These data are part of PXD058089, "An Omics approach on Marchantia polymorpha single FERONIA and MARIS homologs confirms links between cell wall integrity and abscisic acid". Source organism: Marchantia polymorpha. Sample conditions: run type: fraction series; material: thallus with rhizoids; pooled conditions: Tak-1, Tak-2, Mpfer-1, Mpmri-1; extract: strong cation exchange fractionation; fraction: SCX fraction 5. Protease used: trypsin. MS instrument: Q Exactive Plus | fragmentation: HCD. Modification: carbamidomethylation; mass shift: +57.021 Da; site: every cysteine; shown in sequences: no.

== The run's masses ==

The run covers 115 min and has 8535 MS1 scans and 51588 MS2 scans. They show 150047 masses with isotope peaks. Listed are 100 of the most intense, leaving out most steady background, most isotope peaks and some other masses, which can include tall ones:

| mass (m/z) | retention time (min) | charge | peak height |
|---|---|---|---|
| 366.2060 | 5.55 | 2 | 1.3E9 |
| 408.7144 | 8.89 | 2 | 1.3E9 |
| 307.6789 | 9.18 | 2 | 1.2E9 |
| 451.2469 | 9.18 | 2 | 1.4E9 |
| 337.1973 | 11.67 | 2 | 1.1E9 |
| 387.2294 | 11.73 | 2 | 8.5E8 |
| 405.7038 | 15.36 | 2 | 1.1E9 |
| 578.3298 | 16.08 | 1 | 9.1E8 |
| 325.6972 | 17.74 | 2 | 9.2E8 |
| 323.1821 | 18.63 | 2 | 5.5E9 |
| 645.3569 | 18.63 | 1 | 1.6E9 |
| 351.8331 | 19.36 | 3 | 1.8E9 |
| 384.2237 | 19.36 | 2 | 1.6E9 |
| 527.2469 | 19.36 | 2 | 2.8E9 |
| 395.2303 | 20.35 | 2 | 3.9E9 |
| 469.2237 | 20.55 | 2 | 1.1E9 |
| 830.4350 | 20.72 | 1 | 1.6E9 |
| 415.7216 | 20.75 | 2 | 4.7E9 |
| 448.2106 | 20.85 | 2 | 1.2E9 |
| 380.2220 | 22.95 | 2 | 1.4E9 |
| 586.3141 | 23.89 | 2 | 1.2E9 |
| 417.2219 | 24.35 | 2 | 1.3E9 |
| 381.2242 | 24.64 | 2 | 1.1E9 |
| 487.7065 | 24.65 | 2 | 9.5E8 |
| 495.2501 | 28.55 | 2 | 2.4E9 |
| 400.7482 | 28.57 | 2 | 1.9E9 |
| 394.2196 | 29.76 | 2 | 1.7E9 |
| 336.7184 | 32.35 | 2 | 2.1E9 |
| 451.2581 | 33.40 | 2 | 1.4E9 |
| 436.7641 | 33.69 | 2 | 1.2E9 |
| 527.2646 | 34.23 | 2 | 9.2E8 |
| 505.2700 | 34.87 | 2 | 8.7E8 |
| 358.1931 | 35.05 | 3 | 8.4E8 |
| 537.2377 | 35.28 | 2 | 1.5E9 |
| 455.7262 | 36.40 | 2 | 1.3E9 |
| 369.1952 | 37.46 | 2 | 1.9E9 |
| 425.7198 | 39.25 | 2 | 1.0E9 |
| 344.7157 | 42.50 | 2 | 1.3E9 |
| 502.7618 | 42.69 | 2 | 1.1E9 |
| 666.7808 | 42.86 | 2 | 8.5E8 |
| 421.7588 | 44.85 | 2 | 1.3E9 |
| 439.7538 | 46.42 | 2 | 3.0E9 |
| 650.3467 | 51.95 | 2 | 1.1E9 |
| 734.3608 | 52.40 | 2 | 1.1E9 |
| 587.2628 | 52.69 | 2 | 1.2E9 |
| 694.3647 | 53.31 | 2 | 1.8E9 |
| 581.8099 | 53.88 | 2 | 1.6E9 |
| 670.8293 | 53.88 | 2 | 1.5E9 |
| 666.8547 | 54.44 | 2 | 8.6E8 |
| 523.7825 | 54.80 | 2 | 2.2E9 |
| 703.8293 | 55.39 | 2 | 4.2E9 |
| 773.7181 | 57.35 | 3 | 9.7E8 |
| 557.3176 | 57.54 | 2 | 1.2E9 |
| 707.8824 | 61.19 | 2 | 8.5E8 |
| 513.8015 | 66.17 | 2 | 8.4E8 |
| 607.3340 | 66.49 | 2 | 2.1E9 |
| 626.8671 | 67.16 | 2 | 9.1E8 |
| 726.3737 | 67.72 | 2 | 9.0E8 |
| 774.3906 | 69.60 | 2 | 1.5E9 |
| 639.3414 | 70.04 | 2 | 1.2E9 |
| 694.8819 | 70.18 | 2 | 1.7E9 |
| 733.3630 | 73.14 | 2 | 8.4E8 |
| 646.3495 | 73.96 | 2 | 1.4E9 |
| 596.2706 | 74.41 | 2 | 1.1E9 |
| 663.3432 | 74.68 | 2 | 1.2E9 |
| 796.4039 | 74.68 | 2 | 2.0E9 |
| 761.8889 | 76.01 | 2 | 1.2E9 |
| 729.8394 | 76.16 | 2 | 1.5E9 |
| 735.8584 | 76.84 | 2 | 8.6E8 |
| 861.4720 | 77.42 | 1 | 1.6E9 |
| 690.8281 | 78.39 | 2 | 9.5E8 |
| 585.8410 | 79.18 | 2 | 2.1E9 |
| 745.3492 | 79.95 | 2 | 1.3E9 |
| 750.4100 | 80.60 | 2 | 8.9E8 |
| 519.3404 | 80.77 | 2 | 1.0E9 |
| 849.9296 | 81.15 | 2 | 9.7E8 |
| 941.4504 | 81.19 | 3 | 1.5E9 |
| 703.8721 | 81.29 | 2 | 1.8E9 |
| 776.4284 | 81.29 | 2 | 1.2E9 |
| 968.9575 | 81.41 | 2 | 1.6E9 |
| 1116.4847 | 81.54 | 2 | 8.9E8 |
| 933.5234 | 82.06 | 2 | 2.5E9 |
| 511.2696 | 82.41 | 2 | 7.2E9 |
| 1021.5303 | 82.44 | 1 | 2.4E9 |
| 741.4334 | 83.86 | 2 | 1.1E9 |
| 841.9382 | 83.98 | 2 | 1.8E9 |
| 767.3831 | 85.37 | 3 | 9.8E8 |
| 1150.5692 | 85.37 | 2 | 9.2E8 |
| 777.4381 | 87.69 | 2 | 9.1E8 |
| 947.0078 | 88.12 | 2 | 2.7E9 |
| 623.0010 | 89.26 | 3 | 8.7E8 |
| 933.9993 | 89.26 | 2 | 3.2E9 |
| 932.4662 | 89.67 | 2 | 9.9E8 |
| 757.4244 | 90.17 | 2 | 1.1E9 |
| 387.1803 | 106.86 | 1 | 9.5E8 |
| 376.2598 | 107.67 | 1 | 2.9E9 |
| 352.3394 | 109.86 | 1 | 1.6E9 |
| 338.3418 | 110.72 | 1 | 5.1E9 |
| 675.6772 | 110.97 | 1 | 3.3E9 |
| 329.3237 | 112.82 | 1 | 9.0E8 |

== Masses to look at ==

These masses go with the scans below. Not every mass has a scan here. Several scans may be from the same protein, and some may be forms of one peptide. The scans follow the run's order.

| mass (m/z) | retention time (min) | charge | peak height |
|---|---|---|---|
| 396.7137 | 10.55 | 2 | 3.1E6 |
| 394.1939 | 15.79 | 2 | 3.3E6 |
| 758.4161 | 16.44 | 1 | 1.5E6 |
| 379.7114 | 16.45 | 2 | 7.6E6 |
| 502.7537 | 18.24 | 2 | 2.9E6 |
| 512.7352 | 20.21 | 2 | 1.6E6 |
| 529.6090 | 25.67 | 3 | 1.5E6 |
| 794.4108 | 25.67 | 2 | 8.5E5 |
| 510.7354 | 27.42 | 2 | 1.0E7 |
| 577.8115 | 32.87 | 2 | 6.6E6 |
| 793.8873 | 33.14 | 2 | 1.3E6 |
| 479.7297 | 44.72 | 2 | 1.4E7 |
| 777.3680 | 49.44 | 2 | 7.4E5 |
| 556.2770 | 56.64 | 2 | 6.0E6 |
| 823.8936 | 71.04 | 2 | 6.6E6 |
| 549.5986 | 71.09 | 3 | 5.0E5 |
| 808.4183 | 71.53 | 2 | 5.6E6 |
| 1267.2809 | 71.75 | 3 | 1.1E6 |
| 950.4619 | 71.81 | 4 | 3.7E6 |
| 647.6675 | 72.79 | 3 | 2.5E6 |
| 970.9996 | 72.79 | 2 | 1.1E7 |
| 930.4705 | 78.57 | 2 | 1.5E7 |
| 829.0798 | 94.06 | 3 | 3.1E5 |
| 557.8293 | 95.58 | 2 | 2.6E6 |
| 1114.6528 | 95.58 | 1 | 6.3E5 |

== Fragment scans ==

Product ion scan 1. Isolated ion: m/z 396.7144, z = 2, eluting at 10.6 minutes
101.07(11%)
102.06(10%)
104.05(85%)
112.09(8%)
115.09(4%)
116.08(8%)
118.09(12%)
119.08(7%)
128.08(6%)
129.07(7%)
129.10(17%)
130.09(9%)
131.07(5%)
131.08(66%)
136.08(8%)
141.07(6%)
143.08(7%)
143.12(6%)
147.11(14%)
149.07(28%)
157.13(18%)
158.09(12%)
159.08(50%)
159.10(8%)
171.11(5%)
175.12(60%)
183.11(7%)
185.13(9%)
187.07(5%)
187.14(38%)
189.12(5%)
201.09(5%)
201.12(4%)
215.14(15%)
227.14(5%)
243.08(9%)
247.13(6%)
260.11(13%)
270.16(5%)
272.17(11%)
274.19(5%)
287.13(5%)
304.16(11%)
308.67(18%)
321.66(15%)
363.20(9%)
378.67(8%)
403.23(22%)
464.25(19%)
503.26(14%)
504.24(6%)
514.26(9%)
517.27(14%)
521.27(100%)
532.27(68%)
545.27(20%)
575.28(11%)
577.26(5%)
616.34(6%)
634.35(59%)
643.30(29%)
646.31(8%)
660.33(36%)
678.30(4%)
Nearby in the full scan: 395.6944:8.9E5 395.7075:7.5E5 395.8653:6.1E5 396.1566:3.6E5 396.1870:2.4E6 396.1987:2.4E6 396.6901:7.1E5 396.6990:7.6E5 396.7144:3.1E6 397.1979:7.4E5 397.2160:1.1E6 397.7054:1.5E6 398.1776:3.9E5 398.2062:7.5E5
Interpretation: SALGTSTR
Confidence: near certain
From: NAD(+) kinase (Mp_4g22570, A0AAF6BCN9)
Assigned peaks:
y5	521.27
a2	131.08
y1	175.12
y6	634.35
b2	159.08
y4	464.25
y6-H2O++	308.67
y5-H2O	503.26
y1-NH3	158.09
y3	363.20
immonium R-NH3	112.09
y5-NH3	504.24
b2-H2O	141.07
y6-H2O	616.34

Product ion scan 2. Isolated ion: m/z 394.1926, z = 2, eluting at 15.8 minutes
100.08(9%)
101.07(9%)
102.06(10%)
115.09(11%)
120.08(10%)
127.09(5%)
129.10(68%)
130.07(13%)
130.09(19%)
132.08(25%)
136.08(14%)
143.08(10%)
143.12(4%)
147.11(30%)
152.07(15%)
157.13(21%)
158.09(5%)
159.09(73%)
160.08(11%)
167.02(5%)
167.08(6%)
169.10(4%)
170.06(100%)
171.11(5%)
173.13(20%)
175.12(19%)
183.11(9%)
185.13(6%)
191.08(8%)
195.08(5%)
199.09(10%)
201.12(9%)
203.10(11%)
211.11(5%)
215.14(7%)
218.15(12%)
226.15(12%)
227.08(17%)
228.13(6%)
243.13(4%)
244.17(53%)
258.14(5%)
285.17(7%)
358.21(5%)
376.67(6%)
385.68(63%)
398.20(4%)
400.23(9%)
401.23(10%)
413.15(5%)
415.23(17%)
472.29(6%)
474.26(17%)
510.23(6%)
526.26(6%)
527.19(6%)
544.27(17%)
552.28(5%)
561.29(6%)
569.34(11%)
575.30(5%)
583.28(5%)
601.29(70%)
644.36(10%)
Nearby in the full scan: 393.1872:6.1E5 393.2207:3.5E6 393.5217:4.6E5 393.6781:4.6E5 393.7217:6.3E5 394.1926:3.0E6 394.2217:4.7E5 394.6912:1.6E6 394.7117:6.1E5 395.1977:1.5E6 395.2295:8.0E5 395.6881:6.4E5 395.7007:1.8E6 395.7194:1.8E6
Interpretation: WGEGNPK
Confidence: very likely
From: glucan 1,3-beta-glucosidase (MARPO_0023s0008, A0A2R6XC23)
Assigned peaks:
immonium W	159.09
y6	601.29
y1-H2O	129.10
precursor-NH3++	385.68
y2	244.17
y1	147.11
y1-NH3	130.09
y4	415.23
y5	544.27
y2-H2O	226.15
immonium E	102.06
y5-H2O	526.26
b5-NH3	527.19
y6-H2O	583.28
y3	358.21
y4-NH3	398.20

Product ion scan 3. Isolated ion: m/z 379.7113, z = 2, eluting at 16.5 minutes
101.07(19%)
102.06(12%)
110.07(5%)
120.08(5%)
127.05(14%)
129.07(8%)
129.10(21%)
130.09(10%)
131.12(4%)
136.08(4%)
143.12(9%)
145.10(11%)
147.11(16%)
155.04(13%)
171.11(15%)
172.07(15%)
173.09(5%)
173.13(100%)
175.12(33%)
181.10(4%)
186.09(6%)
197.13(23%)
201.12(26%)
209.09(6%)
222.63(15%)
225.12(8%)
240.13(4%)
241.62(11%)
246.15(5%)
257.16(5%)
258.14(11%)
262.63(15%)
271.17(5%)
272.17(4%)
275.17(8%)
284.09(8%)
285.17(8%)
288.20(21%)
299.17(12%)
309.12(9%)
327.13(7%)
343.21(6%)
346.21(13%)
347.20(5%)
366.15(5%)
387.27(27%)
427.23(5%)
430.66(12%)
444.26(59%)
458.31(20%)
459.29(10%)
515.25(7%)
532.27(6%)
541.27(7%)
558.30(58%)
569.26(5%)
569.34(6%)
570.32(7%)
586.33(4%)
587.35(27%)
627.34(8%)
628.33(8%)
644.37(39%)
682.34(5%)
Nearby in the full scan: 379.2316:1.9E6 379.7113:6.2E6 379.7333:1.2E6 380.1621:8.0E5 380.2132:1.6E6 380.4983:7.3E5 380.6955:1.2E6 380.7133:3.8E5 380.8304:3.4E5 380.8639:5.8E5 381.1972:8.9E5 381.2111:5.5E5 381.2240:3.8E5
Interpretation: SLNPTAR
Confidence: very likely
Other possibilities: GNEAVLR - long shot
From: SHSP domain-containing protein (AXG93_1660s1430, A0A176VR50)
Assigned peaks (best match):
a2	173.13
y4	444.26
y5	558.30
y1	175.12
b2	201.12
y4++	222.63
y5-NH3	541.27
y4-NH3	427.23
y3	347.20
y2	246.15

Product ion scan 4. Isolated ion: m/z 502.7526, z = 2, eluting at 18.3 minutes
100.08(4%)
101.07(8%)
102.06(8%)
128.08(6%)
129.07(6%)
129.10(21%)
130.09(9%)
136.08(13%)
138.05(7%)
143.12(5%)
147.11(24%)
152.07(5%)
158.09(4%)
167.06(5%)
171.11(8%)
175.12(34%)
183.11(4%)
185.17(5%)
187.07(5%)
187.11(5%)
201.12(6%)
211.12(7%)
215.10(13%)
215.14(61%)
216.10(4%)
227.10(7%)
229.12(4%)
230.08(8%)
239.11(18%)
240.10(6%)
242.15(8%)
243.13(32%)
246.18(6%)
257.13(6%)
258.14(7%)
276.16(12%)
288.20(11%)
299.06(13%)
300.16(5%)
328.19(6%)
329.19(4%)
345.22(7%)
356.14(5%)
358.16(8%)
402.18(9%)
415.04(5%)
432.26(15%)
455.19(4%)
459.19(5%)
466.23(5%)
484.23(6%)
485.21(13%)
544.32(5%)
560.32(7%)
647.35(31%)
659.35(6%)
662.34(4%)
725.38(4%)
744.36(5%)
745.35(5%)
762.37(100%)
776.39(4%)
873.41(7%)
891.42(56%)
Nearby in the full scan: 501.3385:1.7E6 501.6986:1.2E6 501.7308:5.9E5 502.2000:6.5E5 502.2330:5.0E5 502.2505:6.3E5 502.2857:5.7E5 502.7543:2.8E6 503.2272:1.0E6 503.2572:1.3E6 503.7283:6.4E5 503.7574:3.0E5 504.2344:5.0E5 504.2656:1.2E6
Interpretation: IEDSQSGIR
Confidence: near certain
From: Auxin-responsive protein (AXG93_3340s1110, A0A176VSG9)
Assigned peaks:
y7	762.37
a2	215.14
y8	891.42
y1	175.12
b2	243.13
y6	647.35
y4	432.26
y2	288.20
int(GI)	171.11
b3	358.16
immonium E	102.06
immonium Q	101.07
y5	560.32
y8-H2O	873.41
int(SGI)	258.14
y3	345.22
y7-NH3	745.35
y7-H2O	744.36
int(GI-CO)	143.12
int(SQ)	216.10
y1-NH3	158.09

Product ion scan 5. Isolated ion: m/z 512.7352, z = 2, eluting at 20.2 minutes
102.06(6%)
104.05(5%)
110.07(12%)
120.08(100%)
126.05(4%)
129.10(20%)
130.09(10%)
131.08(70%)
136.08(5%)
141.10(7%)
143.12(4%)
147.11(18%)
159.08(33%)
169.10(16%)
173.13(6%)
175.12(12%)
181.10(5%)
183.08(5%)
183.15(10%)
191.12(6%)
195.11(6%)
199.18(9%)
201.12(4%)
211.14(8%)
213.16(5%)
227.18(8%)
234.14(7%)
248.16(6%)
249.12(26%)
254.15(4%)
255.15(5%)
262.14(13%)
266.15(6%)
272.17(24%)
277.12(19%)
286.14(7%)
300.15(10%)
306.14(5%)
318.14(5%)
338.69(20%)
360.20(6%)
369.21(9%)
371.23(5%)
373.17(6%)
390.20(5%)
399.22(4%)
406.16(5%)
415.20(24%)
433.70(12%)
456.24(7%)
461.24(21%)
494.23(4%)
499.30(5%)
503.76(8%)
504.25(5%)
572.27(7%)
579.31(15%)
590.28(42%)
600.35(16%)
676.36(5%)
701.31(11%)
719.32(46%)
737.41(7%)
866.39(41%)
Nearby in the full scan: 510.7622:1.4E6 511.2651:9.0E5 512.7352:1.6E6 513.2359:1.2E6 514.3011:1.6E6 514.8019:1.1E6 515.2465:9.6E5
Interpretation: SAFEEAQDK
Confidence: near certain
From: RanBD1 domain-containing protein (AXG93_3105s1000, A0A176WK04)
Assigned peaks:
immonium F	120.08
a2	131.08
y6	719.32
y5	590.28
y7	866.39
b2	159.08
int(FE-CO)	249.12
y4	461.24
y1-H2O	129.10
int(FE)	277.12
y1	147.11
y2	262.14
y7++	433.70
y6-H2O	701.31
y1-NH3	130.09
y5-H2O	572.27
y3-NH3	373.17
immonium E	102.06
b3	306.14
y3	390.20
int(FEE)	406.16

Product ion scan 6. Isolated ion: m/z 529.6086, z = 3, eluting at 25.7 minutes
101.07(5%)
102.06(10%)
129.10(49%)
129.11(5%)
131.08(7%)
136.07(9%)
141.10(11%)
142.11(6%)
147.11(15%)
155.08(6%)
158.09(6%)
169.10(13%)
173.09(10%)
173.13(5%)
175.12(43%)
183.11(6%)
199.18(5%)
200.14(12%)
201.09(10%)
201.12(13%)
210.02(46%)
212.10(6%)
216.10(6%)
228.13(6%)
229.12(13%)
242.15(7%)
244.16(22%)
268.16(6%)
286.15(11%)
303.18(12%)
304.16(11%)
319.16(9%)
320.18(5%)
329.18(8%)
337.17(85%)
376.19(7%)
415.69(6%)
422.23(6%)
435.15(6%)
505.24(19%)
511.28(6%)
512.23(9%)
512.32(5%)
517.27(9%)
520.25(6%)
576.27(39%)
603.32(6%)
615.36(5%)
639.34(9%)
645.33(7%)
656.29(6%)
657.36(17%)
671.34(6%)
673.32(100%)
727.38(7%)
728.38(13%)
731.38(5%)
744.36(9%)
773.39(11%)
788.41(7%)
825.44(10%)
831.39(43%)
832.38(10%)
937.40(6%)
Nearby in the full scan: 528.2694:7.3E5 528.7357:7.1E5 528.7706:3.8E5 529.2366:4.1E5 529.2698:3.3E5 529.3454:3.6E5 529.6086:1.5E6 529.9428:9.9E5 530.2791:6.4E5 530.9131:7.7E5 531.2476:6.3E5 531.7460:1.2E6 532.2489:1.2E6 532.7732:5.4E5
Interpretation: AKVEQTVSAPAENSR
Confidence: near certain
From: CP-type G domain-containing protein (AXG93_4697s1010, A0A176VR49)
Assigned peaks:
y6	673.32
y6++	337.17
y1	175.12
y8	831.39
y5	576.27
y4	505.24
b6	657.36
int(AP)	169.10
int(TV)	201.12
int(VE)	229.12
b2	200.14
b3-H2O++	141.10
immonium E	102.06
int(AE)	201.09
b8-H2O	825.44
int(AE-CO)	173.09
y7	744.36
b6-H2O	639.34
b6++	329.18
y3	376.19
b2-NH3	183.11
y1-NH3	158.09
y6-NH3	656.29
b8++	422.23
immonium Q	101.07
b6-H2O++	320.18
int(TV-CO)	173.13
immonium R	129.11

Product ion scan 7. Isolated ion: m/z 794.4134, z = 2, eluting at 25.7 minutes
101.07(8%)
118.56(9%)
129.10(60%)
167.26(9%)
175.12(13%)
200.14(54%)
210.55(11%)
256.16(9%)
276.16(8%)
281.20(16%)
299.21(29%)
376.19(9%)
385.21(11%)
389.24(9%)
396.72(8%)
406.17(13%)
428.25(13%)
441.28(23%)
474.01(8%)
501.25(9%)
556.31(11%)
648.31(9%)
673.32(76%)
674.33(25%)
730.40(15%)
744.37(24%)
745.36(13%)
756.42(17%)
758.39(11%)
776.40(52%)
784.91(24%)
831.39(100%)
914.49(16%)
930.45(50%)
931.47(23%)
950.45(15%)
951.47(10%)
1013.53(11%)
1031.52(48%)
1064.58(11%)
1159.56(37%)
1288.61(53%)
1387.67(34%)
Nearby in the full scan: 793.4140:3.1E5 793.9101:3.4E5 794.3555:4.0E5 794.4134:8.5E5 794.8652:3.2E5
Interpretation: AKVEQTVSAPAENSR at M+1
Confidence: near certain
From: CP-type G domain-containing protein (AXG93_4697s1010, A0A176VR49)
Assigned peaks:
y8	831.39
y6	673.32
b2	200.14
y12	1288.61
y9	930.45
y10	1031.52
y11	1159.56
y13	1387.67
b3	299.21
y7	744.37
precursor-H2O++	784.91
b7	756.42
b9	914.49
b3-H2O	281.20
b4	428.25
y1	175.12
b11-H2O	1064.58
b5	556.31
y14++	758.39
y3	376.19
immonium Q	101.07

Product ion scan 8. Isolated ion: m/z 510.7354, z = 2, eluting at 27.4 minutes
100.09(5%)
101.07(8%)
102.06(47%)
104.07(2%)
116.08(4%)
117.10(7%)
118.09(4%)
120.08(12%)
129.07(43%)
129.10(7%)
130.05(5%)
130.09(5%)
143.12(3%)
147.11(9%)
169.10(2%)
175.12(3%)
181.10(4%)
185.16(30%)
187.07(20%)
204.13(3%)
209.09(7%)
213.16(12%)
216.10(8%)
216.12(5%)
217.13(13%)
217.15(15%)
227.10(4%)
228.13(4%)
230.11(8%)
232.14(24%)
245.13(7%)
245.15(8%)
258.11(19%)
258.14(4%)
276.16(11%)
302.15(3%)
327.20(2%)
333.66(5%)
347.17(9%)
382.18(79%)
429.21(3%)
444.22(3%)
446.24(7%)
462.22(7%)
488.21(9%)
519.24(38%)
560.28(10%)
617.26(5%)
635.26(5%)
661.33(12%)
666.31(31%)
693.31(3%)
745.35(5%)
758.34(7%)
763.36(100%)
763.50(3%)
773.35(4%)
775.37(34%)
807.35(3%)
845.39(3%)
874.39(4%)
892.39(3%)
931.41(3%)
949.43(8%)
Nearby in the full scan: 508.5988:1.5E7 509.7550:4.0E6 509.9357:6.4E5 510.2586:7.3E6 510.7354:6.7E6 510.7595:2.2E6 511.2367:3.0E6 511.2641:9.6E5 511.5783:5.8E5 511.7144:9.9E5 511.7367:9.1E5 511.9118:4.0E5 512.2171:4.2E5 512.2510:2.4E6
Interpretation: AGEPFGGEEK
Confidence: near certain
From: RanBD1 domain-containing protein (AXG93_3105s1000, A0A176WK04)
Assigned peaks:
y7	763.36
y7++	382.18
immonium E	102.06
b2	129.07
y5	519.24
y6	666.31
int(GE)	187.07
b3	258.11
immonium F	120.08
y2	276.16
int(PFGGE)	488.21
y1	147.11
y9	949.43
a2	101.07
a3	230.11
int(EP-H2O)	209.09
y1-H2O	129.10
y4	462.22
y1-NH3	130.09
int(PFGGEE)	617.26
y6++	333.66
y7-H2O	745.35
y8-H2O	874.39
y2-H2O	258.14
int(EP)	227.10
y9-H2O	931.41

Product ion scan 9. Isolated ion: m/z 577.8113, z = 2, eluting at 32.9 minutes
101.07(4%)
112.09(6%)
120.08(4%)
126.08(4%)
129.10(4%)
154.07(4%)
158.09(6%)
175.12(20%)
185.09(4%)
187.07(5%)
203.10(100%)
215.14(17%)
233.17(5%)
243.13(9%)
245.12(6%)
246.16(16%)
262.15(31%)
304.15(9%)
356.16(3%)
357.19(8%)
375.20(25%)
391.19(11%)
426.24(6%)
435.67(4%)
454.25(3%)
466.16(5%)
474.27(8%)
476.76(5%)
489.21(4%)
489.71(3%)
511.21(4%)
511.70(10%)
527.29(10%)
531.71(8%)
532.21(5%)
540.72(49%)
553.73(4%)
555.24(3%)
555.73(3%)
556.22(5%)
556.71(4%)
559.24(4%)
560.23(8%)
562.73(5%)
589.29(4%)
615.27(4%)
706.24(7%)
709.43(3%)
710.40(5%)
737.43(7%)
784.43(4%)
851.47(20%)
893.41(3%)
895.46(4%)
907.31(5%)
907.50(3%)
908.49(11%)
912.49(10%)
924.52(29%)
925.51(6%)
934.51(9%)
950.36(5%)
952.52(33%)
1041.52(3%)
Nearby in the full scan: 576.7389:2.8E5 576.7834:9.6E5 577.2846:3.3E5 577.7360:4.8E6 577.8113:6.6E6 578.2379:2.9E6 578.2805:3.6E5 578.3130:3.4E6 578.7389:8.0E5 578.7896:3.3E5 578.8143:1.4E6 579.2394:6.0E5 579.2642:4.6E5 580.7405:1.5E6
Interpretation: LEQRPLNTPS
Confidence: near certain
From: NAD(+) kinase (Mp_4g22570, A0AAF6BCN9)
Assigned peaks:
y2	203.10
b8	952.52
a8	924.52
b7	851.47
a2	215.14
b4	527.29
y8	912.49
y3	304.15
b8-H2O	934.51
b2	243.13
b6	737.43
b7++	426.24
immonium R-NH3	112.09
b8++	476.76
y8-NH3	895.46
y7	784.43
y2-H2O	185.09
immonium Q	101.07
y9	1041.52
a6	709.43

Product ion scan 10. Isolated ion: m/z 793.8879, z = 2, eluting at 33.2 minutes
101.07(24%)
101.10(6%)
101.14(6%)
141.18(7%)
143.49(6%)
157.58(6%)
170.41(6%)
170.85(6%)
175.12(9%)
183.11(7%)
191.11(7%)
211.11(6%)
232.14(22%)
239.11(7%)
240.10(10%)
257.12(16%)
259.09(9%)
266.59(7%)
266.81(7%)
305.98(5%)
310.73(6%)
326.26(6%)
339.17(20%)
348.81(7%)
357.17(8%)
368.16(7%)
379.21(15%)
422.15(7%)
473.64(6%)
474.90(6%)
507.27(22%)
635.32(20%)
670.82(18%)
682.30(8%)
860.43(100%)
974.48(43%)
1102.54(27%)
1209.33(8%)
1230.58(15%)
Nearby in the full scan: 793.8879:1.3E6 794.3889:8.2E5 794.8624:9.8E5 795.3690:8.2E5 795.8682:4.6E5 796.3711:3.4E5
Interpretation: EVQQQNPQQGAFGR
Confidence: near certain
From: Auxin-responsive protein (AXG93_3340s1110, A0A176VSG9)
Assigned peaks:
y8	860.43
y9	974.48
y10	1102.54
immonium Q	101.07
y2	232.14
y5	507.27
y6	635.32
b3-H2O	339.17
int(QQ)	257.12
y11	1230.58
y3	379.21
y1	175.12
b3	357.17
b2-H2O	211.11

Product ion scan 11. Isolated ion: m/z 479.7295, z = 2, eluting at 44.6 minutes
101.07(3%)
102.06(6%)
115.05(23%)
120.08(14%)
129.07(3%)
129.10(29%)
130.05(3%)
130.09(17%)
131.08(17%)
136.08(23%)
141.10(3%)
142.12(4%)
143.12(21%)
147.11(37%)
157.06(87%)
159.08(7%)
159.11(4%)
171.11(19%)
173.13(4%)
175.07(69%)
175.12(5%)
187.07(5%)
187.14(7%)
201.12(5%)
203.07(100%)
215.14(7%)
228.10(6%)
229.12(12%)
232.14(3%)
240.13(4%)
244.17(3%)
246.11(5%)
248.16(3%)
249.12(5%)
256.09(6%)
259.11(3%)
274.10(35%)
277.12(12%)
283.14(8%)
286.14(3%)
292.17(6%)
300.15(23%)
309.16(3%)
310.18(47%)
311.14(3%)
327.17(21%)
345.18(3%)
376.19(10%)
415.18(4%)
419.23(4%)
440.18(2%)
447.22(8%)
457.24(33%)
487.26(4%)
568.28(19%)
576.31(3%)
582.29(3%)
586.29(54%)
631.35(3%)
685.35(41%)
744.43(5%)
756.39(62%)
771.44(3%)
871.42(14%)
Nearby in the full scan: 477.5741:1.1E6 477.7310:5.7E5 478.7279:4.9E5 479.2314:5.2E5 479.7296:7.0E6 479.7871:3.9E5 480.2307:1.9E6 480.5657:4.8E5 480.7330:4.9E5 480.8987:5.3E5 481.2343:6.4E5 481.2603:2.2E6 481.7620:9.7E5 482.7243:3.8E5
Interpretation: SDAVEFYK
Confidence: near certain
From: glucan 1,3-beta-glucosidase (MARPO_0023s0008, A0A2R6XC23)
Assigned peaks:
b2	203.07
a2	175.07
y6	756.39
y4	586.29
y2	310.18
y5	685.35
y1	147.11
b3	274.10
y3	457.24
y1-H2O	129.10
immonium Y	136.08
int(AVE)	300.15
int(AV-CO)	143.12
y4-H2O	568.28
int(AV)	171.11
y1-NH3	130.09
y7	871.42
immonium F	120.08
int(EF)	277.12
int(VE)	229.12
int(VEF)	376.19
int(FY-CO)	283.14
int(AVEF)	447.22
int(DA-CO)	159.08
immonium E	102.06
y2-H2O	292.17
b3-H2O	256.09
int(VE-CO)	201.12
a3	246.11
int(EF-CO)	249.12
int(DA)	187.07
int(DAVE)	415.18
int(EF-H2O)	259.11
int(FY)	311.14
int(DAV)	286.14
int(EFY)	440.18

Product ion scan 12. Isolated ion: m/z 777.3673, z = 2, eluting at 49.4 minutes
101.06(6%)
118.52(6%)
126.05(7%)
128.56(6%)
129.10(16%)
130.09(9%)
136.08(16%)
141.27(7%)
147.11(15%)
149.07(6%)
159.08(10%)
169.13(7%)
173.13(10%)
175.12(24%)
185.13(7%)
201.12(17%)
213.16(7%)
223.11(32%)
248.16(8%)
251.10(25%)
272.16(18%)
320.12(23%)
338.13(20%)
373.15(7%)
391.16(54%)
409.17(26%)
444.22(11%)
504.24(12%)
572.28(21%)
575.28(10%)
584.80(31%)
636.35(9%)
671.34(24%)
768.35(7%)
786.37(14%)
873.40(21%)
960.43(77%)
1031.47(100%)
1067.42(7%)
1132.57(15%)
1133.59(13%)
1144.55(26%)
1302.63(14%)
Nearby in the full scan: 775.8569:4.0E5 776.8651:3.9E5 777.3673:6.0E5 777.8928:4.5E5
Interpretation: SYSAIASSDVGAGPDR at M+1
Confidence: near certain
From: NAD(+) kinase (Mp_4g22570, A0AAF6BCN9)
Assigned peaks:
y11	1031.47
y10	960.43
b4-H2O	391.16
a2	223.11
b4	409.17
y12	1144.55
b2	251.10
y1	175.12
y7	671.34
b3-H2O	320.12
y6	572.28
y9	873.40
b3	338.13
int(SAI)	272.16
immonium Y	136.08
y8	786.37
y14	1302.63
b5-H2O	504.24
y4	444.22
int(SA)	159.08
b6-H2O	575.28
int(AI)	185.13
precursor-NH3++	768.35

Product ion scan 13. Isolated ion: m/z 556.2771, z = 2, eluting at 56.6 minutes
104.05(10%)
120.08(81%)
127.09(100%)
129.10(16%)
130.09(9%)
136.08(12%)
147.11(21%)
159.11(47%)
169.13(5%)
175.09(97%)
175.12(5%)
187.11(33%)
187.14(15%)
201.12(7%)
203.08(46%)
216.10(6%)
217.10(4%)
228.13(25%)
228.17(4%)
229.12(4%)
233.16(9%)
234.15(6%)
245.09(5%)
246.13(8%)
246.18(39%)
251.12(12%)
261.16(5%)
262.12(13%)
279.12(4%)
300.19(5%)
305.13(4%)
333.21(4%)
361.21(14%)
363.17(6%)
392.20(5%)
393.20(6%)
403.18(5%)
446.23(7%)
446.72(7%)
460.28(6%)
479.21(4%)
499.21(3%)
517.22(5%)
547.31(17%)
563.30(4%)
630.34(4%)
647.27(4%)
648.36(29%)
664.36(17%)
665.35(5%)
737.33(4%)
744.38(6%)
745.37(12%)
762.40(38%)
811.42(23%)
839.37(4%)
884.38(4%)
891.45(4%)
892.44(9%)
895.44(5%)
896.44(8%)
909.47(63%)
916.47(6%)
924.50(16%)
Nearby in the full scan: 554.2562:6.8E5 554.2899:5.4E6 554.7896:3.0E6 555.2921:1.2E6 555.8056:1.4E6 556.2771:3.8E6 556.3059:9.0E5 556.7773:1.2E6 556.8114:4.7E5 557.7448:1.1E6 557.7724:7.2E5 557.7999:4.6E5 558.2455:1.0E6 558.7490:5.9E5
Interpretation: AMFNTSVDVK
Confidence: near certain
From: SHSP domain-containing protein (AXG93_1660s1430, A0A176VR50)
Assigned peaks:
a2	175.09
immonium F	120.08
y8	909.47
int(SV-CO)	159.11
b2	203.08
y2	246.18
y7	762.40
int(SV)	187.11
y6	648.36
y1	147.11
y5	547.31
y1-H2O	129.10
y3	361.21
int(FN)	262.12
int(MF-CO)	251.12
y7-NH3	745.37
immonium M	104.05
y1-NH3	130.09
y8-NH3	892.44
y8-H2O++	446.23
y8-NH3++	446.72
y7-H2O	744.38
y4	460.28
int(FNT)	363.17
int(NT)	216.10
int(TSVD)	403.18
y8-H2O	891.45
int(MF)	279.12
y6-H2O	630.34
y2-H2O	228.17

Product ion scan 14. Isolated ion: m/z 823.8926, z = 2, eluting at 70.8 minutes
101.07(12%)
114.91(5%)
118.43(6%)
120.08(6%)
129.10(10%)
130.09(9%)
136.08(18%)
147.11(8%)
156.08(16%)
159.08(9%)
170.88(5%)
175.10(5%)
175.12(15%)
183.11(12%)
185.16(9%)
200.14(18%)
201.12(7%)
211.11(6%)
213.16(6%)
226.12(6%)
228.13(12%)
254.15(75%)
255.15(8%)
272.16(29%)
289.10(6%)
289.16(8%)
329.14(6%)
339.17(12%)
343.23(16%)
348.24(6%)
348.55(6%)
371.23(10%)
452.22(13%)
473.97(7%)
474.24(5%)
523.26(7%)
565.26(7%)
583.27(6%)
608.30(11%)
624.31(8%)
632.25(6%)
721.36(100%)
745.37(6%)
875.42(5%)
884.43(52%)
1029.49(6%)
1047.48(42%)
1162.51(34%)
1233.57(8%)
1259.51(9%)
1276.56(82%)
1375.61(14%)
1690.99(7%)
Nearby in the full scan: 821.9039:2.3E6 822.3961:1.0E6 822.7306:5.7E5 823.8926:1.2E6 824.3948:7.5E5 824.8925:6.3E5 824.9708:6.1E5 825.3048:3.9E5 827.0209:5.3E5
Interpretation: ASLVNDYYPTAYNR
Confidence: near certain
From: glucan 1,3-beta-glucosidase (MARPO_0023s0008, A0A2R6XC23)
Assigned peaks:
y6	721.36
y10	1276.56
b3-H2O	254.15
y7	884.43
y8	1047.48
y9	1162.51
b3	272.16
immonium Y	136.08
a4	343.23
y1	175.12
y3	452.22
int(SL-H2O)	183.11
b4	371.23
b2	159.08
int(LV-CO)	185.16
y5	624.31
y2	289.16
int(SL)	201.12
y4	523.26
b6-NH3	583.27
int(VND)	329.14
int(LV)	213.16

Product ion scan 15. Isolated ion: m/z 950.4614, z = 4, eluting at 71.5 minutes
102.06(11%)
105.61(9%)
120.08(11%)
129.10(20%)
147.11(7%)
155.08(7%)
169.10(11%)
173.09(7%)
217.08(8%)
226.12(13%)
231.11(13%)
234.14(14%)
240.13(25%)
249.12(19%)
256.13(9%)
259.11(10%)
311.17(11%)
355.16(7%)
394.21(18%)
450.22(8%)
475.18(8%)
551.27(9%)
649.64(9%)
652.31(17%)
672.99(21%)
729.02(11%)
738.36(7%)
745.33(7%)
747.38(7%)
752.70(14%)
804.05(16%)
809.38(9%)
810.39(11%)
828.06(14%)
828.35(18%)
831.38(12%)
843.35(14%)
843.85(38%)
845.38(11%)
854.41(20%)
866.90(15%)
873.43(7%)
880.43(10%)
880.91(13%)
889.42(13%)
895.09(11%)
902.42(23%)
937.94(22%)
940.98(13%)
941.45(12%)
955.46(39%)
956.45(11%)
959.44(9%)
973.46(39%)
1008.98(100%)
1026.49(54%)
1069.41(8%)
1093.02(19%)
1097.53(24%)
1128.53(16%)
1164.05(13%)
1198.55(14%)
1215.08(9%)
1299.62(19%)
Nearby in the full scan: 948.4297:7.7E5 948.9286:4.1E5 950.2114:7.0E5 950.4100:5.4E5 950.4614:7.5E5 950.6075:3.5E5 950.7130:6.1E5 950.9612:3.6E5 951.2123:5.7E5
Interpretation: AGEPFGGEEKKEETTAAAAAAPAAATATTAATTTTTSESK at M+1
Confidence: near certain
From: RanBD1 domain-containing protein (AXG93_3105s1000, A0A176WK04)
Assigned peaks:
b21++	1008.98
y10	1026.49
b20++	973.46
y9	955.46
int(AAP)	240.13
y11	1097.53
b18++	902.42
b19++	937.94
b21+++	672.99
y8	854.41
y1-H2O	129.10
b23++	1093.02
y13	1299.62
y6	652.31
b24++	1128.53
b17++	866.90
b24+++	752.70
y2	234.14
b25++	1164.05
b16++	831.38
immonium F	120.08
b23+++	729.02
int(AP)	169.10
int(AAAP)	311.17
immonium E	102.06
y5	551.27
y4	450.22
int(SE)	217.08
y3-H2O++	173.09
b14++	745.33
y1	147.11
b4	355.16

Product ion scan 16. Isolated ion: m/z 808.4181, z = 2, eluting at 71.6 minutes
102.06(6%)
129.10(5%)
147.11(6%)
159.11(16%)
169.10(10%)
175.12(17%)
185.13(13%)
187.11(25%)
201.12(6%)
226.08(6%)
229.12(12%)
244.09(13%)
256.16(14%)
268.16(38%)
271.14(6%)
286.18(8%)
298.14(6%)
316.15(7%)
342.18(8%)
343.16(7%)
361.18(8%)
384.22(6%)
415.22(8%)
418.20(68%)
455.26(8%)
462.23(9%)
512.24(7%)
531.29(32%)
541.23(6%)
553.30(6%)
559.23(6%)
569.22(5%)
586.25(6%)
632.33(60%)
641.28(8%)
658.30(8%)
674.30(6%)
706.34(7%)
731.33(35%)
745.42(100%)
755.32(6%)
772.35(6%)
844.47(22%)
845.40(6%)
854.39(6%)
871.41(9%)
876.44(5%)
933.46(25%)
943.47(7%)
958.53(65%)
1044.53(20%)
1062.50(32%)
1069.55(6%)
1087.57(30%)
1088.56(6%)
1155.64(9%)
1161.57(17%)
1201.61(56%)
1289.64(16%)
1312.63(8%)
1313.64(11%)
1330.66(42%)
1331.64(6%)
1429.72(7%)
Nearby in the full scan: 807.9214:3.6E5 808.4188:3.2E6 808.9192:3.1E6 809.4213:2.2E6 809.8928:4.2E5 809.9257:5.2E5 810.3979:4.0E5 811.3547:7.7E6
Interpretation: VSVENENVLTIGGER
Confidence: near certain
From: SHSP domain-containing protein (AXG93_1660s1430, A0A176VR50)
Assigned peaks:
y7	745.42
y4	418.20
y9	958.53
y6	632.33
y11	1201.61
y12	1330.66
b3-H2O	268.16
y5	531.29
y10	1087.57
b2	187.11
y1	175.12
a2	159.11
int(EN)	244.09
int(VE)	229.12
y12-NH3	1313.64
b2-H2O	169.10
b8	871.41
y3	361.18
b3	286.18
b4	415.22
b6-NH3	641.28
b6	658.30
int(SVE)	316.15
b5-NH3	512.24
y13	1429.72
int(VEN)	343.16
b8-NH3	854.39
b7-NH3	755.32
immonium E	102.06
b7	772.35
int(VE-CO)	201.12
int(EN-H2O)	226.08
int(SVE-H2O)	298.14
Probable co-eluting peptide: LAAAGAVEGGLSSDELR, charge 2, m/z 808.42; its peaks: b2 185.13, b3 256.16, b5 384.22, b6 455.26, y6 706.34, y8 876.44, y9 933.46, y10 1062.50, y11 1161.57, y13 1289.64

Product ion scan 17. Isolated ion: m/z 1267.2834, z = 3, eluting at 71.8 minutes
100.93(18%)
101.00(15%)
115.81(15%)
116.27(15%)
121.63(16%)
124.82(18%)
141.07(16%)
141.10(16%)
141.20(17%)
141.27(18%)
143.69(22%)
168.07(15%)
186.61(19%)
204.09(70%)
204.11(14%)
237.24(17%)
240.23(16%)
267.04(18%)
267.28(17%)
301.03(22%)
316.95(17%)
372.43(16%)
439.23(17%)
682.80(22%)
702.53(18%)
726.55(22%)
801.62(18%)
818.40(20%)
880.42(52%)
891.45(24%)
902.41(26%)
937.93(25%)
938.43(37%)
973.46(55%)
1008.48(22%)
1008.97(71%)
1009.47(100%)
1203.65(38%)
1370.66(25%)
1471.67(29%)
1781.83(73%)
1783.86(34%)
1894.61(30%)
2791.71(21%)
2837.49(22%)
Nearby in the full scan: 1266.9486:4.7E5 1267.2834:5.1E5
Interpretation: AGEPFGGEEKKEETTAAAAAAPAAATATTAATTTTTSESK at M+2
Confidence: toss-up
From: RanBD1 domain-containing protein (AXG93_3105s1000, A0A176WK04), if the peptide is right
Assigned peaks:
y10-NH3	1009.47
b21++	1008.97
b20++	973.46
y9-NH3	938.43
b14-H2O	1471.67
b18++	902.41
y14	1370.66
b19++	937.93
y19++	891.45
y10-H2O	1008.48

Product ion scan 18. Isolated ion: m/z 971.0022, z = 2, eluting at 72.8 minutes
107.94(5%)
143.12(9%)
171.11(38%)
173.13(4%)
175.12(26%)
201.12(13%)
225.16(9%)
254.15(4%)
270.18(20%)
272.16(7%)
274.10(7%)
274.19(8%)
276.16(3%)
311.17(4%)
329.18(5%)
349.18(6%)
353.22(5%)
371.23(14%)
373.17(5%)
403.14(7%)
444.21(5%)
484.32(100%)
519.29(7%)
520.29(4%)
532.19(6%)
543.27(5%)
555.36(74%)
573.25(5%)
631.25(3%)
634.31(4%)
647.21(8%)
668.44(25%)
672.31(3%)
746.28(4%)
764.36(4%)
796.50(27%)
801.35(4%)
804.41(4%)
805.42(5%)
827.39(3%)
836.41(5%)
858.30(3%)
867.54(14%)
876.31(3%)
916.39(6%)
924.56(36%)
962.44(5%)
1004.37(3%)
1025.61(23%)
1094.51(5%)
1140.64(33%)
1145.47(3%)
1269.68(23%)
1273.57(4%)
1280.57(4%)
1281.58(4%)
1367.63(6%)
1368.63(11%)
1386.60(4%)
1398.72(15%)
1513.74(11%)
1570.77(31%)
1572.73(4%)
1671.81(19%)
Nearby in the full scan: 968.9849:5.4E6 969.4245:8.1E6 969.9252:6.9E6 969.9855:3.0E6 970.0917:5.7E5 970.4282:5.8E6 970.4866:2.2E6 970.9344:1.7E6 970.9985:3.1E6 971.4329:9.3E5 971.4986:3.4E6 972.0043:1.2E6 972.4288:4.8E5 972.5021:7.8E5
Interpretation: VAVTGDEEDTGAQIAPIVR
Confidence: near certain
From: RanBD1 domain-containing protein (AXG93_3105s1000, A0A176WK04)
Assigned peaks:
y4	484.32
y5	555.36
b2	171.11
y9	924.56
y11	1140.64
y15	1570.77
y7	796.50
y1	175.12
y6	668.44
y10	1025.61
y12	1269.68
b3	270.18
y16	1671.81
y13	1398.72
b4	371.23
y8	867.54
int(VT)	201.12
b14-H2O	1368.63
y14	1513.74
a2	143.12
y2	274.19
int(TGDE)	403.14
int(TGD)	274.10
int(AVT)	272.16
b9	916.39
b6	543.27
int(AVTG)	329.18
int(VTGD)	373.17
b4-H2O	353.22
y16++	836.41
b8	801.35
int(AVT-H2O)	254.15
int(VT-CO)	173.13
b7	672.31

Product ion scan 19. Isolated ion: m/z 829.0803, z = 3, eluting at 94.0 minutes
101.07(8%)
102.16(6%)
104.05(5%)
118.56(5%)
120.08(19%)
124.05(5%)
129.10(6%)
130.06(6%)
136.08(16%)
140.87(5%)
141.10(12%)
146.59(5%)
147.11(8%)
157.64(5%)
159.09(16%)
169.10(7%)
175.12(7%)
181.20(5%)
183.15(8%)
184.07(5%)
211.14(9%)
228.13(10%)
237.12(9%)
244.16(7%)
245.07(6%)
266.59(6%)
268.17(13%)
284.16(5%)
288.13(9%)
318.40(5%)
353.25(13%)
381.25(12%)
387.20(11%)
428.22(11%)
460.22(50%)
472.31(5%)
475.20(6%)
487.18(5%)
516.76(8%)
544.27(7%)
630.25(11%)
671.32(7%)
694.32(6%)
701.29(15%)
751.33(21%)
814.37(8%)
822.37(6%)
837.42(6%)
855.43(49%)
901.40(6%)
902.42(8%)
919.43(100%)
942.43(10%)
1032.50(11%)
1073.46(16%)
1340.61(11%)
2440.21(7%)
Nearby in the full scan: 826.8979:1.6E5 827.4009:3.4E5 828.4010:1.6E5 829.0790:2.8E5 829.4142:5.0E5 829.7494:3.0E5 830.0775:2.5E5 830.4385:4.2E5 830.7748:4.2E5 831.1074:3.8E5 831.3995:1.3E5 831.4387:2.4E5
Interpretation: ADWEQAIQMPLGIIPAGTGNGM[Oxidation]AK
Confidence: near certain
From: sphingosine kinase (AXG93_2886s1250, A0A176WQ78)
Assigned peaks:
y10	919.43
y10++	460.22
y10-CH4SO	855.43
y8	751.33
b9	1073.46
immonium W	159.09
b6	701.29
int(PLG)	268.17
int(PA-CO)	141.10
int(PLGI)	381.25
b12	1340.61
y11	1032.50
y10-CH4SO++	428.22
b5	630.25
b8	942.43
int(PL)	211.14
y11++	516.76
y1	147.11
immonium Q	101.07
int(PL-CO)	183.15
b7	814.37
int(PA)	169.10
y9	822.37
y10-H2O	901.40
y1-H2O	129.10
y7	694.32
immonium M	104.05

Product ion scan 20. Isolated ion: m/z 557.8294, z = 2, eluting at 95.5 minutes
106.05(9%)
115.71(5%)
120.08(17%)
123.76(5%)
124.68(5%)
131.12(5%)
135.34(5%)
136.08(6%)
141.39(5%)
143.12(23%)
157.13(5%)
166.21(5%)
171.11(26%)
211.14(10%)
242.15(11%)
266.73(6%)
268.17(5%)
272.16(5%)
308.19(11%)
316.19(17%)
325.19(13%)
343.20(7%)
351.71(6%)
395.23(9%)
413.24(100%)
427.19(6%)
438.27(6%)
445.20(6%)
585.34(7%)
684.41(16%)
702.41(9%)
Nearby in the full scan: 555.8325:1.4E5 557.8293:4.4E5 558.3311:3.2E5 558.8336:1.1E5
Interpretation: GLATIFVPPLS
Confidence: near certain
From: sphingosine kinase (AXG93_2886s1250, A0A176WQ78)
Assigned peaks:
y4	413.24
b2	171.11
a2	143.12
y3	316.19
immonium F	120.08
b7-H2O	684.41
b4-H2O	325.19
int(PPL)	308.19
b3	242.15
int(PL)	211.14
b7	702.41
y4-H2O	395.23
y1	106.05
b4	343.20
b6-H2O	585.34
b5-H2O	438.27

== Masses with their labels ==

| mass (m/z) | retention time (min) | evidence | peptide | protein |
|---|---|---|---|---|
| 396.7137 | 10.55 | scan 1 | SALGTSTR | NAD(+) kinase (A0AAF6BCN9) |
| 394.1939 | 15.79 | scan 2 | WGEGNPK | glucan 1,3-beta-glucosidase (A0A2R6XC23) |
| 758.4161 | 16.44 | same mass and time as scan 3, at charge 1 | SLNPTAR | SHSP domain-containing protein (A0A176VR50) |
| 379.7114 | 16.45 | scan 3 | SLNPTAR | SHSP domain-containing protein (A0A176VR50) |
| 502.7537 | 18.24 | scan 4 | IEDSQSGIR | Auxin-responsive protein (A0A176VSG9) |
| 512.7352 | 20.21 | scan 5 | SAFEEAQDK | RanBD1 domain-containing protein (A0A176WK04) |
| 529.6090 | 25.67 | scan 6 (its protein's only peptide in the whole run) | AKVEQTVSAPAENSR | CP-type G domain-containing protein (A0A176VR49) (rests on one peptide) |
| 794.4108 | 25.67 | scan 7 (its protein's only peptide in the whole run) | AKVEQTVSAPAENSR at M+1 | CP-type G domain-containing protein (A0A176VR49) (rests on one peptide) |
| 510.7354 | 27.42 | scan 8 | AGEPFGGEEK | RanBD1 domain-containing protein (A0A176WK04) |
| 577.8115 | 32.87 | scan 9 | LEQRPLNTPS | NAD(+) kinase (A0AAF6BCN9) |
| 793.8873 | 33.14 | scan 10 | EVQQQNPQQGAFGR | Auxin-responsive protein (A0A176VSG9) |
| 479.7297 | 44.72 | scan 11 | SDAVEFYK | glucan 1,3-beta-glucosidase (A0A2R6XC23) |
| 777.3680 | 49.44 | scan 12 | SYSAIASSDVGAGPDR at M+1 | NAD(+) kinase (A0AAF6BCN9) |
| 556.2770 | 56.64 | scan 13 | AMFNTSVDVK | SHSP domain-containing protein (A0A176VR50) |
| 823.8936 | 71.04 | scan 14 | ASLVNDYYPTAYNR | glucan 1,3-beta-glucosidase (A0A2R6XC23) |
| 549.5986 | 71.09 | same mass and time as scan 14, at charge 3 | ASLVNDYYPTAYNR | glucan 1,3-beta-glucosidase (A0A2R6XC23) |
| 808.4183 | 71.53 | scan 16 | VSVENENVLTIGGER | SHSP domain-containing protein (A0A176VR50) |
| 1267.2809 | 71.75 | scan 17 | AGEPFGGEEKKEETTAAAAAAPAAATATTAATTTTTSESK at M+2 (uncertain) | RanBD1 domain-containing protein (A0A176WK04), if the peptide is right |
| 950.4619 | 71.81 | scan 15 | AGEPFGGEEKKEETTAAAAAAPAAATATTAATTTTTSESK at M+1 | RanBD1 domain-containing protein (A0A176WK04) |
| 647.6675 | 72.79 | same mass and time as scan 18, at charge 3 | VAVTGDEEDTGAQIAPIVR | RanBD1 domain-containing protein (A0A176WK04) |
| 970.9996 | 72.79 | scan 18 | VAVTGDEEDTGAQIAPIVR | RanBD1 domain-containing protein (A0A176WK04) |
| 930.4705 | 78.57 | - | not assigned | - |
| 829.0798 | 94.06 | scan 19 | ADWEQAIQMPLGIIPAGTGNGM[Oxidation]AK | sphingosine kinase (A0A176WQ78) |
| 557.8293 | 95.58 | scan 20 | GLATIFVPPLS | sphingosine kinase (A0A176WQ78) |
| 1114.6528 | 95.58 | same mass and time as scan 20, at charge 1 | GLATIFVPPLS | sphingosine kinase (A0A176WQ78) |

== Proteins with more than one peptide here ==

- Scans 1, 9 and 12: 3 peptides of NAD(+) kinase (Mp_4g22570, A0AAF6BCN9). These scans cover residues 210-225, 670-677 and 1114-1123 of its 1123 residues.
- Scans 2, 11 and 14: 3 peptides of glucan 1,3-beta-glucosidase (MARPO_0023s0008, A0A2R6XC23). These scans cover residues 221-234, 259-265 and 338-345 of its 408 residues.
- Scans 3, 13 and 16: 3 peptides of SHSP domain-containing protein (AXG93_1660s1430, A0A176VR50). These scans cover residues 26-32, 40-49 and 71-85 of its 154 residues.
- Scans 4 and 10: 2 peptides of Auxin-responsive protein (AXG93_3340s1110, A0A176VSG9). These scans cover residues 159-167 and 399-412 of its 783 residues.
- Scans 5, 8, 15 and 18: 4 peptides of RanBD1 domain-containing protein (AXG93_3105s1000, A0A176WK04). These scans cover residues 2-41, 59-77 and 195-203 of its 240 residues. Scan 17 may belong here too.
- Scans 19 and 20: 2 peptides of sphingosine kinase (AXG93_2886s1250, A0A176WQ78). These scans cover residues 190-213 and 479-489 of its 489 residues.